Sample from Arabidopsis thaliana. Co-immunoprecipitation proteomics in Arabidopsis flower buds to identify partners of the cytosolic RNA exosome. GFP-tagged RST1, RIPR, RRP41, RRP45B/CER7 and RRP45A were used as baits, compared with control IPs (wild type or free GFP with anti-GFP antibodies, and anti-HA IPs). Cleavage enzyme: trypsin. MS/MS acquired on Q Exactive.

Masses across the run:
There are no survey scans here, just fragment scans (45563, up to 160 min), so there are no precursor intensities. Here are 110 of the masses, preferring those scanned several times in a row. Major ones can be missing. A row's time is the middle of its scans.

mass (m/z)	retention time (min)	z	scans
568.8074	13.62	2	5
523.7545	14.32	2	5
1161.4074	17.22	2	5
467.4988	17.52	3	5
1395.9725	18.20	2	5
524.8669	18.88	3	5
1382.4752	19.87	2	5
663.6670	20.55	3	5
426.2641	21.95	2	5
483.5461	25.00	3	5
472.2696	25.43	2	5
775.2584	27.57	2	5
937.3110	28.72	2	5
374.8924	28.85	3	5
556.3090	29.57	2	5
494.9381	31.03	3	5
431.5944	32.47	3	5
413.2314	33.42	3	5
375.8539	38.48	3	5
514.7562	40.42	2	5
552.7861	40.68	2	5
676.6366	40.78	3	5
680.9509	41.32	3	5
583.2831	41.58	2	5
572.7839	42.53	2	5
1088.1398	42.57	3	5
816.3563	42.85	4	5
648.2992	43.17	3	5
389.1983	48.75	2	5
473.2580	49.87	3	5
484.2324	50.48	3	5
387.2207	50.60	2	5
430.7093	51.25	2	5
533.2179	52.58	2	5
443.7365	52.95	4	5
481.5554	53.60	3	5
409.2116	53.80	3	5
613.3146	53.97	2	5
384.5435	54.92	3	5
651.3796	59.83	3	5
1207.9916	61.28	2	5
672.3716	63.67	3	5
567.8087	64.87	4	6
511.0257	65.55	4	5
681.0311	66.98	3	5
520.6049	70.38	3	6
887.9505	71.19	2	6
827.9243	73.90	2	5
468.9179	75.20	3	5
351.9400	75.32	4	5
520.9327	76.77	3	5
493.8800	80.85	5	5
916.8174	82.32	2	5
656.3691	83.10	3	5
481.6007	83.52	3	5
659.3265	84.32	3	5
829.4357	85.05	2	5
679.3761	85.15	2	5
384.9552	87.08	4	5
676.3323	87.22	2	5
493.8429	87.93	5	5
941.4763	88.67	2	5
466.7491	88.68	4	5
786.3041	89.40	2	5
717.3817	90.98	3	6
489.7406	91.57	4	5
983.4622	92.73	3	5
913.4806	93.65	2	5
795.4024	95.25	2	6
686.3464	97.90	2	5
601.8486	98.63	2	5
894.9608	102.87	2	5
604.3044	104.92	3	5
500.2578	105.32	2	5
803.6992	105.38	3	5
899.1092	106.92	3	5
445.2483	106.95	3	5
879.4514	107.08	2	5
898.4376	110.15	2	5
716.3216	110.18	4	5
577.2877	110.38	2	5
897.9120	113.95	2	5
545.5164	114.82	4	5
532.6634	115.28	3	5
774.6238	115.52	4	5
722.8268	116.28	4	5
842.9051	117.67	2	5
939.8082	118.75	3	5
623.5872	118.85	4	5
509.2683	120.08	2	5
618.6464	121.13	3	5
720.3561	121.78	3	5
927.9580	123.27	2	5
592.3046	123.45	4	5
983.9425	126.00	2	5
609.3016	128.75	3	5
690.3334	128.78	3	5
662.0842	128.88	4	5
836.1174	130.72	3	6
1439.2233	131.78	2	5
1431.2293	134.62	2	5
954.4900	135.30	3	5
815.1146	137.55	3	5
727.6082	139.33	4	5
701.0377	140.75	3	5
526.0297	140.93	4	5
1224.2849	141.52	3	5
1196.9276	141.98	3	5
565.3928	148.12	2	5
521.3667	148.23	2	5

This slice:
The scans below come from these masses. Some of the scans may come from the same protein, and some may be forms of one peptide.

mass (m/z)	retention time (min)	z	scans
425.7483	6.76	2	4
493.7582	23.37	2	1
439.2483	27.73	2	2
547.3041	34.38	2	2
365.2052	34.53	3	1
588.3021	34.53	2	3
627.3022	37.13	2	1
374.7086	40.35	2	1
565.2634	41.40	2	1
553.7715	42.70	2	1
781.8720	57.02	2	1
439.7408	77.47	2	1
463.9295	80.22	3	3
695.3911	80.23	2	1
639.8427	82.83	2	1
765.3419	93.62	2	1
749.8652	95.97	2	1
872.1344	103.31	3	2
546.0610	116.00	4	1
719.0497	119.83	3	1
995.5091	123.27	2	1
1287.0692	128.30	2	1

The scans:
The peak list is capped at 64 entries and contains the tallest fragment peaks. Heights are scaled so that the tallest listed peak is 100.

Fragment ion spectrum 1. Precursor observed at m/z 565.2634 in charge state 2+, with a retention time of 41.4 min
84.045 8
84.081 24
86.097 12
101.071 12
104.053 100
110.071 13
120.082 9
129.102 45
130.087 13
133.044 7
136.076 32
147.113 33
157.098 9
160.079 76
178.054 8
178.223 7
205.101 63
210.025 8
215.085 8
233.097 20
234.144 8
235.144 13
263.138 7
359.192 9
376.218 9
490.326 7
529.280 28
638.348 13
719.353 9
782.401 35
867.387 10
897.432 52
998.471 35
Fragment annotation: {"y1": 147.113, "y3": 376.218, "y5": 638.348, "y7": 782.401, "y8": 897.432, "y9": 998.471, "b2": 233.097, "y1-18": 129.102, "y1-17": 130.087, "y3-17": 359.192, "b2-18": 215.085, "a2": 205.101, "internal YV-28": 235.144, "internal YV": 263.138, "Imm-Q-17": 84.045, "Imm-K-17": 84.081, "Imm-Q": 101.071, "Imm-M": 104.053, "Imm-Y": 136.076}
Likeliest peptide: MTDGSYVQTK
Posterior probability: 99%
Protein: Protein RISC-INTERACTING CLEARING 3'-5' EXORIBONUCLEASE 2 (RICE2, Q9FNG3)

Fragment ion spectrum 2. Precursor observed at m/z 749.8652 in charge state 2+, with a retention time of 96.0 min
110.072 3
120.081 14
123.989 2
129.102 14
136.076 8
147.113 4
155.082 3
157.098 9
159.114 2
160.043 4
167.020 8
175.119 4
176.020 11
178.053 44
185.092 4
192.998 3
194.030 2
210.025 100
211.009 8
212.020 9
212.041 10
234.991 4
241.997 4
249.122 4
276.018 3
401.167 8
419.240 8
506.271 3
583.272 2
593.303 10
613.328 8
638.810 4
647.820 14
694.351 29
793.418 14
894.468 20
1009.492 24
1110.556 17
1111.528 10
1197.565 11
Fragment annotation: {"y1": 175.119, "y3": 419.240, "y4": 506.271, "y5": 593.303, "y6": 694.351, "y7": 793.418, "y8": 894.468, "y9": 1009.492, "y11": 1197.565, "y12^2": 647.820, "y12-18^2": 638.810, "internal PSTD": 401.167, "Imm-F": 120.081}
Likeliest peptide: FGPSTDTVTSSPFR
Posterior probability: 99%
Protein: Potassium transporter 4 (POT4, Q9LD18)

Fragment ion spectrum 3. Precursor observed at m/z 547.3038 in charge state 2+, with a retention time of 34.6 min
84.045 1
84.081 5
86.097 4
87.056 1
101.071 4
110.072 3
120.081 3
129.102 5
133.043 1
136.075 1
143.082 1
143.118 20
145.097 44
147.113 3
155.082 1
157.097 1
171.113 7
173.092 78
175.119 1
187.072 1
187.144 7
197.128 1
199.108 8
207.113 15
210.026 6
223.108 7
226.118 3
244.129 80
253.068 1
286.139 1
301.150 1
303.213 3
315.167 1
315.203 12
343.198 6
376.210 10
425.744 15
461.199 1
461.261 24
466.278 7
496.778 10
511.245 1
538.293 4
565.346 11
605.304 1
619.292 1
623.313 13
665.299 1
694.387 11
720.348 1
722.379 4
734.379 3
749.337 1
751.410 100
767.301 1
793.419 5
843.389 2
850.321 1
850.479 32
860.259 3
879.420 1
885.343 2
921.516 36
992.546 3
Fragment annotation: {"y1": 147.113, "y2": 303.213, "y3": 466.278, "y4": 565.346, "y5": 694.387, "y6": 751.410, "y6^2": 376.210, "y7": 850.479, "y7^2": 425.744, "y8": 921.516, "y8^2": 461.261, "y9": 992.546, "y9^2": 496.778, "b2": 173.092, "b3": 244.129, "b4": 343.198, "y1-18": 129.102, "y6-17": 734.379, "b2-18": 155.082, "b3-18": 226.118, "a2": 145.097, "a4": 315.203, "p-18^2": 538.293, "internal AA": 143.082, "internal AV-28": 143.118, "internal VG": 157.097, "internal AV": 171.113, "internal GE": 187.072, "internal VGE": 286.139, "Imm-E-18": 84.045, "Imm-K-17": 84.081, "Imm-Y": 136.075}
Likeliest peptide: TAAVGEVYRK
Posterior probability: 99%
Protein: Mitochondrial outer membrane protein porin 2 (VDAC2, Q9FJX3)

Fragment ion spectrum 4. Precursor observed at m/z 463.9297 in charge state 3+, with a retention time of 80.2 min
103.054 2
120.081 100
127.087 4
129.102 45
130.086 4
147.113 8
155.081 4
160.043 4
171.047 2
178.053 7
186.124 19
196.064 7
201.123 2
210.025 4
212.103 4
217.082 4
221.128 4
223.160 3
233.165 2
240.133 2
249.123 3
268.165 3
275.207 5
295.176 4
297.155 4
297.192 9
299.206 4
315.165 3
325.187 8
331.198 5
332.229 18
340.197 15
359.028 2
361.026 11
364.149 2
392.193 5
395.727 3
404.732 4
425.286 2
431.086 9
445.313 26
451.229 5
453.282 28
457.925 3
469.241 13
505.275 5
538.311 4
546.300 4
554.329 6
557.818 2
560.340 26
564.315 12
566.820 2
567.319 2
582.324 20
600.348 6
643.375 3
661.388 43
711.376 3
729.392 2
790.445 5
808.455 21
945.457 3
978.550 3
Fragment annotation: {"y1": 147.113, "y2": 275.207, "y3": 332.229, "y4": 445.313, "y4^2": 223.160, "y5": 560.340, "y6": 661.388, "y6^2": 331.198, "y7": 808.455, "y7^2": 404.732, "y10^2": 538.311, "y11^2": 566.820, "b3": 315.165, "b5": 469.241, "b6": 582.324, "b7": 729.392, "y1-18": 129.102, "y1-17": 130.086, "y6-18": 643.375, "y7-18": 790.445, "y7-18^2": 395.727, "y11-18^2": 557.818, "b2-18": 240.133, "b3-18": 297.155, "b5-18": 451.229, "b6-18": 564.315, "b7-18": 711.376, "a6": 554.329, "p-18^3": 457.925, "internal GP-28": 127.087, "internal GP": 155.081, "internal KG": 186.124, "internal GPG": 212.103, "internal TD": 217.082, "internal FT-28": 221.128, "internal FT": 249.123, "internal PGL": 268.165, "internal IGK": 299.206, "internal GPGL": 325.187, "internal KGPG": 340.197, "internal FTD": 364.149, "Imm-F": 120.081, "y11^2 13C": 567.319}
Likeliest peptide: (ac)-SKGPGLFTDIGKK
Posterior probability: 99%
Protein: Mitochondrial outer membrane protein porin 2 (VDAC2, Q9FJX3)

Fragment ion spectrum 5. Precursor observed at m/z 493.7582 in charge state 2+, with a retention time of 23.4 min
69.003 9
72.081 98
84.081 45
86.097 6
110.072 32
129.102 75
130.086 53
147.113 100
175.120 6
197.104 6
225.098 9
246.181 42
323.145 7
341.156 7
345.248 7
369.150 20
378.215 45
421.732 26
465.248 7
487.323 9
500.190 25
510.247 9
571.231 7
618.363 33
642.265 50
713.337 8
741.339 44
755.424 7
Fragment annotation: {"y1": 147.113, "y2": 246.181, "y3": 345.248, "y5": 487.323, "y6": 618.363, "y7": 755.424, "y7^2": 378.215, "y8^2": 421.732, "y9^2": 465.248, "b4": 369.150, "b5": 500.190, "b6": 571.231, "b7": 642.265, "b8": 741.339, "y1-18": 129.102, "y1-17": 130.086, "a4": 341.156, "a8": 713.337, "internal SH-28": 197.104, "internal SH": 225.098, "Imm-V": 72.081, "Imm-K-17": 84.081, "Imm-H": 110.072}
Likeliest peptide: GSSHMAAVVK
Posterior probability: 99%
Protein: DUF21 domain-containing protein At4g14230 (CBSDUF2, Q4V3C7) (or a close relative)

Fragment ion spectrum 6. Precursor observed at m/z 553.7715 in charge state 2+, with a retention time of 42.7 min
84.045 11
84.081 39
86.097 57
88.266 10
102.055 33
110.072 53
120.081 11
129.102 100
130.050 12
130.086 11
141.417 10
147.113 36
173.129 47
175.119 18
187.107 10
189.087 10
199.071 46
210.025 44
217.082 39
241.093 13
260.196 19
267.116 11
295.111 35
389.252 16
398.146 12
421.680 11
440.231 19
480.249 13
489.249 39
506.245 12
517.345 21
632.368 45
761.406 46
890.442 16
Fragment annotation: {"y1": 175.119, "y3": 389.252, "y4": 517.345, "y5": 632.368, "y6": 761.406, "y8^2": 489.249, "b1": 130.050, "b2": 217.082, "y8-18^2": 480.249, "b2-18": 199.071, "a1": 102.055, "a2": 189.087, "Imm-E-18": 84.045, "Imm-K-17": 84.081, "Imm-L/I": 86.097}
Likeliest peptide: (ac)-SSEEDKITR
Posterior probability: 99%
Protein: Vacuolar iron transporter 1 (VIT1, Q9ZUA5)

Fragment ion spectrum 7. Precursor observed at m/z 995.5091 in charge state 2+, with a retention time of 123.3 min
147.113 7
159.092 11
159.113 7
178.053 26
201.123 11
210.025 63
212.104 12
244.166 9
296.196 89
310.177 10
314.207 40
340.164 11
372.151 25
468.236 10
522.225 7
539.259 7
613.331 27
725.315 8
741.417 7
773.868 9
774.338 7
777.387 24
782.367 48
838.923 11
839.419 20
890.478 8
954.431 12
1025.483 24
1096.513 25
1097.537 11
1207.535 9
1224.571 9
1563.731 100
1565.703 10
Fragment annotation: {"y1": 147.113, "y2": 310.177, "y7": 839.419, "y8": 954.431, "y9": 1025.483, "y10": 1096.513, "y11": 1224.571, "y14": 1563.731, "y14^2": 782.367, "y15^2": 838.923, "b2": 201.123, "b3": 314.207, "y11-17": 1207.535, "y13-17^2": 725.315, "y14-17^2": 773.868, "b3-18": 296.196, "internal PN": 212.104, "internal PNQ": 340.164, "internal PNQQA": 539.259}
Likeliest peptide: LSLLPNQQAADEELSAYK
Posterior probability: 99%
Protein: Potassium transporter 4 (POT4, Q9LD18)

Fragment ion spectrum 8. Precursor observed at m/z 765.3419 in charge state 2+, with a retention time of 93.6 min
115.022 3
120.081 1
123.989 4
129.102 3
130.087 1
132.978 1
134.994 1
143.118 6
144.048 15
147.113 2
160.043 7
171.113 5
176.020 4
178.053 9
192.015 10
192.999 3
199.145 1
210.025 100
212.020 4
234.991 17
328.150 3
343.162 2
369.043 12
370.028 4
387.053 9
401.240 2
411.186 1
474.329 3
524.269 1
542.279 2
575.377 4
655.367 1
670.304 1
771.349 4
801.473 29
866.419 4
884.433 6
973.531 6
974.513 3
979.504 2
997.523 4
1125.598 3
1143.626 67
Fragment annotation: -
Likeliest peptide: none found

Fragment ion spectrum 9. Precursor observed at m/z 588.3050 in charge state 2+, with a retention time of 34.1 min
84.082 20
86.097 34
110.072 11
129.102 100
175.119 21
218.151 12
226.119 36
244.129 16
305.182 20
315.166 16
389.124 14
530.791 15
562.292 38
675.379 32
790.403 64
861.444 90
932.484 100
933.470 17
Fragment annotation: {"y1": 175.119, "y5": 562.292, "y6": 675.379, "y7": 790.403, "y8": 861.444, "y9": 932.484, "y10^2": 530.791, "b2": 244.129, "b3": 315.166, "b2-18": 226.119, "Imm-K-17": 84.082, "Imm-L/I": 86.097}
Likeliest peptide: DKAADLTQSAR
Posterior probability: 99%
Protein: UNE15 (AXX17_At4g15410, A0A384KL48)

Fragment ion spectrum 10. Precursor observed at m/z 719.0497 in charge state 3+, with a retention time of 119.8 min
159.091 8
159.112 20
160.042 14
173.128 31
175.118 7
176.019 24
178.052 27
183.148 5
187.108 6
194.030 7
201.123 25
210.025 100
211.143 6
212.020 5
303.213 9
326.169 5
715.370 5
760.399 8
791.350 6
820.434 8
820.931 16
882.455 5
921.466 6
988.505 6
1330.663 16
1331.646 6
Fragment annotation: {"y1": 175.118, "y2": 303.213, "y7": 760.399, "y9": 988.505, "y12": 1330.663, "y13^2": 715.370, "y15^2": 820.434, "y17^2": 921.466, "b2": 201.123, "a2": 173.128, "internal DPI": 326.169, "y15^2 13C": 820.931}
Likeliest peptide: SLISDPIVNLDEVSPASDKR
Posterior probability: 90%
Protein: Chromosome transmission fidelity protein 18 homolog (CTF18, F4I5S3)

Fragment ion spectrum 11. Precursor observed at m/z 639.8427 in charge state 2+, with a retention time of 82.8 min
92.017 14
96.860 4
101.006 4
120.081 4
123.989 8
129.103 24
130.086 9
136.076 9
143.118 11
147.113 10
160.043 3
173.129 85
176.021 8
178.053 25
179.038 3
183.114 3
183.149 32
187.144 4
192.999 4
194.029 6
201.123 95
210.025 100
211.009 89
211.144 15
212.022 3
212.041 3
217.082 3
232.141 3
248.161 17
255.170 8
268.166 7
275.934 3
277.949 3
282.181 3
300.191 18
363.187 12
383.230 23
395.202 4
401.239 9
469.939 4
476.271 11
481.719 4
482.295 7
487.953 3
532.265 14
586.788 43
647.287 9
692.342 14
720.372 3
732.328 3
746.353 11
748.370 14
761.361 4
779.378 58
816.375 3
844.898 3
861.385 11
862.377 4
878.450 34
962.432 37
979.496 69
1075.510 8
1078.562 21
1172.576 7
Fragment annotation: {"y1": 147.113, "y2": 248.161, "y3": 363.187, "y4": 476.271, "y6": 692.342, "y7": 779.378, "y8": 878.450, "y9": 979.496, "y10": 1078.562, "b2": 201.123, "b3": 300.191, "b4": 401.239, "y1-18": 129.103, "y1-17": 130.086, "y7-18": 761.361, "b2-18": 183.114, "b3-18": 282.181, "b4-18": 383.230, "b5-18": 482.295, "a2": 173.129, "internal SE": 217.082}
Likeliest peptide: SLVTVSSEIDTK
Posterior probability: 99%
Protein: Mitochondrial outer membrane protein porin 2 (VDAC2, Q9FJX3)

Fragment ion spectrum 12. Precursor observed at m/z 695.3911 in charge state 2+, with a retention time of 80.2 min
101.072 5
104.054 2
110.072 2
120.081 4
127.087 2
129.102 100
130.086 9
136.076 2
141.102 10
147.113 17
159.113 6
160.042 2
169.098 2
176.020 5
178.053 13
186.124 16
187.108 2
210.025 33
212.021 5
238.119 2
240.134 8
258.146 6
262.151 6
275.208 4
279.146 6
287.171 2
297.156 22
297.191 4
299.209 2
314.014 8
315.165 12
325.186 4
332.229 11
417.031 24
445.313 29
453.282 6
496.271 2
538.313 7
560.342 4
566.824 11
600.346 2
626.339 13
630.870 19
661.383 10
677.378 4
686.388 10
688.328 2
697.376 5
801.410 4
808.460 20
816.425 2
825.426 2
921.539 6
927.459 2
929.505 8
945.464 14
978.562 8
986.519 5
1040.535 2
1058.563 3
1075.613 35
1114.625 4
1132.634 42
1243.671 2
The same neutral mass as scan 4, at another charge and at about the same time. The peaks in common include scan 4's y2, y3, y4, y5, y6, y7, y10^2 and y11^2.
Fragment annotation: {"y1": 147.113, "y2": 275.208, "y3": 332.229, "y4": 445.313, "y5": 560.342, "y6": 661.383, "y7": 808.460, "y8": 921.539, "y9": 978.562, "y10": 1075.613, "y10^2": 538.313, "y11": 1132.634, "y11^2": 566.824, "y12^2": 630.870, "b2": 258.146, "b3": 315.165, "b9": 945.464, "b10": 1058.563, "b12": 1243.671, "y1-18": 129.102, "y1-17": 130.086, "y11-18": 1114.625, "b2-18": 240.134, "b3-18": 297.156, "b9-18": 927.459, "b10-18": 1040.535, "a3": 287.171, "p-18^2": 686.388, "internal KG": 186.124, "internal IGK": 299.209, "internal GPGL": 325.186, "Imm-F": 120.081}
Likeliest peptide: (ac)-SKGPGLFTDIGKK
Posterior probability: 99%
Protein: Mitochondrial outer membrane protein porin 2 (VDAC2, Q9FJX3)

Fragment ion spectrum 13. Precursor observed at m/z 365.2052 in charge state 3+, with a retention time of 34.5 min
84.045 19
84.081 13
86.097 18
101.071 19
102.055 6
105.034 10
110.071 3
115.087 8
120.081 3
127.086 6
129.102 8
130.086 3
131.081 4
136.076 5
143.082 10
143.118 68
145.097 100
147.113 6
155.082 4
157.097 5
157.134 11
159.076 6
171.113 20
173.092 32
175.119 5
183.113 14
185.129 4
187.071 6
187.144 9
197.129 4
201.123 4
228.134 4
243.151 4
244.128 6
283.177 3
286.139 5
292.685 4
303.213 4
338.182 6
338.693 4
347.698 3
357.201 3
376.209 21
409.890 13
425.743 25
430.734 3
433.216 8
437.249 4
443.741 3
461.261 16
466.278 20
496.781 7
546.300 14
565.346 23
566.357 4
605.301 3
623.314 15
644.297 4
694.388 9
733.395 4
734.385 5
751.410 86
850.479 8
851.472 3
Same neutral mass as scan 3, at another charge and at about the same time. Shared peaks include that scan's y4, y5, y6, y6^2, y7, y7^2, y8^2 and y9^2.
Fragment annotation: {"y1": 147.113, "y2": 303.213, "y3": 466.278, "y4": 565.346, "y4^2": 283.177, "y5": 694.388, "y5^2": 347.698, "y6": 751.410, "y6^2": 376.209, "y7": 850.479, "y7^2": 425.743, "y8^2": 461.261, "y9^2": 496.781, "b2": 173.092, "b3": 244.128, "y1-18": 129.102, "y1-17": 130.086, "y5-18^2": 338.693, "y6-18": 733.395, "y6-17": 734.385, "b2-18": 155.082, "a2": 145.097, "internal AA-28": 115.087, "internal AA": 143.082, "internal AV-28": 143.118, "internal VG": 157.097, "internal GE-28": 159.076, "internal AV": 171.113, "internal GE": 187.071, "internal AVG": 228.134, "internal VGE": 286.139, "Imm-E-18": 84.045, "Imm-K-17": 84.081, "Imm-E": 102.055, "Imm-Y": 136.076}
Likeliest peptide: TAAVGEVYRK
Posterior probability: 99%
Protein: Mitochondrial outer membrane protein porin 2 (VDAC2, Q9FJX3)

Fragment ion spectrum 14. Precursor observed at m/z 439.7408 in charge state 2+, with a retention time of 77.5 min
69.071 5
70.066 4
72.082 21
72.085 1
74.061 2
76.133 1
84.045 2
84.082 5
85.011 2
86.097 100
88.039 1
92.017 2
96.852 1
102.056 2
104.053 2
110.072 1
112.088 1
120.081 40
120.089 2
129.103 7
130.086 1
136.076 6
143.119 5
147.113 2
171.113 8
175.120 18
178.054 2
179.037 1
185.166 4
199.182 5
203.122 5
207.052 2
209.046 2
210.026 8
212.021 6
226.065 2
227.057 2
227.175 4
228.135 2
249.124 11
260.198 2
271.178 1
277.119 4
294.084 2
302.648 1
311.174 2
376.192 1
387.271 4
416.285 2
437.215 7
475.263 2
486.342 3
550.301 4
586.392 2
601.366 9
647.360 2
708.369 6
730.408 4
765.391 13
Fragment annotation: {"y1": 175.120, "y3": 437.215, "y4": 550.301, "y6": 708.369, "y7": 765.391, "b2": 171.113, "b3": 228.135, "b4-18": 311.174, "a2": 143.119, "Imm-T": 74.061, "Imm-L/I": 86.097, "Imm-D": 88.039, "Imm-R-17": 112.088, "Imm-F": 120.081}
Likeliest peptide: IGGTIFDR
Posterior probability: 99%
Protein: Protein HOTHEAD (HTH, Q9S746)

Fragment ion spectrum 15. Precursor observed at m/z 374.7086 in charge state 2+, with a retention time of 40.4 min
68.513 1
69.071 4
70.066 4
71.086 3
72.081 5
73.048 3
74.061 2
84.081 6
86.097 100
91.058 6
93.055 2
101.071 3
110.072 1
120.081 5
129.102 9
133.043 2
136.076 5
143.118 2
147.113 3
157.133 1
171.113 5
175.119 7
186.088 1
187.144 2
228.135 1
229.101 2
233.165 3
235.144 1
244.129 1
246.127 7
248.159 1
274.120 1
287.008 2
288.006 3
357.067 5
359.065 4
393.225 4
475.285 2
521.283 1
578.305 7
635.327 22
Fragment annotation: {"y1": 175.119, "y3": 393.225, "y4": 521.283, "y5": 578.305, "y6": 635.327, "b2": 171.113, "b3": 228.135, "a2": 143.118, "internal GQ": 186.088, "Imm-L/I": 86.097, "Imm-Q": 101.071, "Imm-F": 120.081}
Likeliest peptide: IGGQAFR
Posterior probability: 99%
Protein: Transmembrane protein (C24_LOCUS25847, A0A5S9YEV7)

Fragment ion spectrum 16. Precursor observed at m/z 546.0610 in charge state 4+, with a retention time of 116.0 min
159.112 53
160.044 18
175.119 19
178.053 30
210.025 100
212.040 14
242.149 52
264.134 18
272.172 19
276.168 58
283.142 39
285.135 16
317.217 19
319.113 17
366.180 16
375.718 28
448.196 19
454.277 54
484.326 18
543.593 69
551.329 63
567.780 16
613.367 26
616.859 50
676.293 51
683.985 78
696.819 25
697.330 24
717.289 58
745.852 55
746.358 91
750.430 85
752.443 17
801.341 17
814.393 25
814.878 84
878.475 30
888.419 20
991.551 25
Fragment annotation: {"y1": 175.119, "y2": 272.172, "y4": 484.326, "y5": 613.367, "y6": 750.430, "y6^2": 375.718, "y7": 878.475, "y11^2": 616.859, "y14^2": 752.443, "internal LGA": 242.149, "internal HEV": 366.180}
Likeliest peptide: AKLNNHGTLGALLQHEVLPR
Posterior probability: 90%
Protein: Mitochondrial outer membrane protein porin 2 (VDAC2, Q9FJX3)

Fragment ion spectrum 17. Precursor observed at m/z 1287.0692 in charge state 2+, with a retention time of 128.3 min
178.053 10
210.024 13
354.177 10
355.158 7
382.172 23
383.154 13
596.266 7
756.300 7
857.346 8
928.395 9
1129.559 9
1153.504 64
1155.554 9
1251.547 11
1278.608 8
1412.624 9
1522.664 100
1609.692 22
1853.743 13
Fragment annotation: {"y6": 756.300, "y7": 857.346, "y8": 928.395, "y10": 1153.504, "y14": 1522.664, "y15": 1609.692, "y17": 1853.743}
Likeliest peptide: VIDGSTFDESPGTNPQATMMMMGR
Posterior probability: 90%
Protein: Protein HOTHEAD (HTH, Q9S746)

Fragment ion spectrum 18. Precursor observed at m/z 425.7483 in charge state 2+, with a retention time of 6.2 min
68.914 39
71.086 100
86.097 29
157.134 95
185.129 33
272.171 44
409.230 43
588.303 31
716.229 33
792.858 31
Fragment annotation: {"y2": 272.171, "y3": 409.230, "b2": 185.129, "a2": 157.134, "Imm-L/I": 86.097}
Likeliest peptide: ALEKHPR
Posterior probability: 98%
Protein: Mitochondrial outer membrane protein porin 2 (VDAC2, Q9FJX3)

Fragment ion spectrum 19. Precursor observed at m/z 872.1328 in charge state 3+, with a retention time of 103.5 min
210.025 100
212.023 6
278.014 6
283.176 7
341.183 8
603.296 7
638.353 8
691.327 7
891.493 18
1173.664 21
Fragment annotation: {"y9": 891.493, "y12": 1173.664, "b3": 341.183, "b6": 638.353, "internal PGK": 283.176}
Likeliest peptide: KPDPLSPATAQSFTPGKPISGFGVSK
Posterior probability: 60%
Protein: Quinone oxidoreductase-like protein (At5g16960, Q9LFK5), if the peptide is right

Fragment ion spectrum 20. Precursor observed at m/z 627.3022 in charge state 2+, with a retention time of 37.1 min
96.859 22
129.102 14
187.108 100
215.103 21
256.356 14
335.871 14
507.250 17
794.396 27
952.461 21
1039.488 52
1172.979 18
Fragment annotation: {"y5": 507.250, "y8": 794.396, "y10": 952.461, "y11": 1039.488, "b2": 215.103, "a2": 187.108}
Likeliest peptide: DVSGTSTVSSTGR
Posterior probability: 90%
Protein: Serine/threonine-protein kinase PCRK2 (PCRK2, Q9LZF8)

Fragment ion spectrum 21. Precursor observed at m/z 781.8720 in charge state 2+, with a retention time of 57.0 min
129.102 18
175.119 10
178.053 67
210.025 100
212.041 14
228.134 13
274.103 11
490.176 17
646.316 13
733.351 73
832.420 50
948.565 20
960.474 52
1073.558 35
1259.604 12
Fragment annotation: {"y1": 175.119, "y6": 646.316, "y7": 733.351, "y8": 832.420, "y9": 960.474, "y10": 1073.558, "y12": 1259.604, "b5": 490.176, "internal QV": 228.134, "internal ESG": 274.103}
Likeliest peptide: SESGEIQVSGSPTER
Posterior probability: 99%
Protein: Calcium-transporting ATPase 10, plasma membrane-type (ACA10, Q9SZR1)

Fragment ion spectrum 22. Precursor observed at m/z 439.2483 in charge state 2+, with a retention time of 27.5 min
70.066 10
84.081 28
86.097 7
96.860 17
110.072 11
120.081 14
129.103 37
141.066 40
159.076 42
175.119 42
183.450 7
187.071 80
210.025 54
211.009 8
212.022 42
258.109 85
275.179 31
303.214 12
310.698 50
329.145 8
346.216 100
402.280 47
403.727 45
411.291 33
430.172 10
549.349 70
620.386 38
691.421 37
Fragment annotation: {"y1": 175.119, "y2": 303.214, "y3": 402.280, "y4": 549.349, "y4^2": 275.179, "y5": 620.386, "y5^2": 310.698, "y6": 691.421, "y6^2": 346.216, "y7^2": 403.727, "b2": 187.071, "b3": 258.109, "b4": 329.145, "a2": 159.076, "Imm-K-17": 84.081, "Imm-F": 120.081}
Likeliest peptide: ADAAFVKR
Posterior probability: 99%
Protein: Protein HOTHEAD (HTH, Q9S746)

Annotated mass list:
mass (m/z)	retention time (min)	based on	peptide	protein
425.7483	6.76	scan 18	ALEKHPR	VDAC2
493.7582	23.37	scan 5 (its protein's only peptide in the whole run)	GSSHMAAVVK	CBSDUF2 (or a close relative) (rests on one peptide)
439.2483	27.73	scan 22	ADAAFVKR	HTH
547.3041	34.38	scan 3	TAAVGEVYRK	VDAC2
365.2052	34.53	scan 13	TAAVGEVYRK	VDAC2
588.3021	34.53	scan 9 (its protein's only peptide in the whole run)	DKAADLTQSAR	UNE15 (A0A384KL48) (rests on one peptide)
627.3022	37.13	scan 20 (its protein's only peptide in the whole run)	DVSGTSTVSSTGR	PCRK2 (rests on one peptide)
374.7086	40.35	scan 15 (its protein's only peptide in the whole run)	IGGQAFR	Transmembrane protein (A0A5S9YEV7) (rests on one peptide)
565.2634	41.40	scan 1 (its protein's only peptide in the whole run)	MTDGSYVQTK	RICE2 (rests on one peptide)
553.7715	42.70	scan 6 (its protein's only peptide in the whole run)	(ac)-SSEEDKITR	VIT1 (rests on one peptide)
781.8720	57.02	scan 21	SESGEIQVSGSPTER	ACA10
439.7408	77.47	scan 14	IGGTIFDR	HTH
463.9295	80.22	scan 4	(ac)-SKGPGLFTDIGKK	VDAC2
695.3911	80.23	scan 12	(ac)-SKGPGLFTDIGKK	VDAC2
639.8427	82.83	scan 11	SLVTVSSEIDTK	VDAC2
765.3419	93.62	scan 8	unknown	-
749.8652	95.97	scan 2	FGPSTDTVTSSPFR	POT4
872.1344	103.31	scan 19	KPDPLSPATAQSFTPGKPISGFGVSK (uncertain)	Quinone oxidoreductase-like protein (Q9LFK5), if the peptide is right
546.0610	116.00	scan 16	AKLNNHGTLGALLQHEVLPR	VDAC2
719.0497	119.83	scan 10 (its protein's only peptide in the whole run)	SLISDPIVNLDEVSPASDKR	CTF18 (rests on one peptide)
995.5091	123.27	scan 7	LSLLPNQQAADEELSAYK	POT4
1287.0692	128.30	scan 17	VIDGSTFDESPGTNPQATMMMMGR	HTH

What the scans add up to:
- Scans 2 and 7: 2 peptides of Potassium transporter 4 (POT4, Q9LD18). These scans cover residues 112-143 of its 789 residues.
- Scans 3, 4, 11, 12, 13, 16 and 18: 5 peptides of Mitochondrial outer membrane protein porin 2 (VDAC2, Q9FJX3). These scans cover residues 2-14, 196-205 and 229-267 of its 276 residues.
- Scans 14, 17 and 22: 3 peptides of Protein HOTHEAD (HTH, Q9S746). These scans cover residues 152-159, 216-223 and 554-577 of its 594 residues.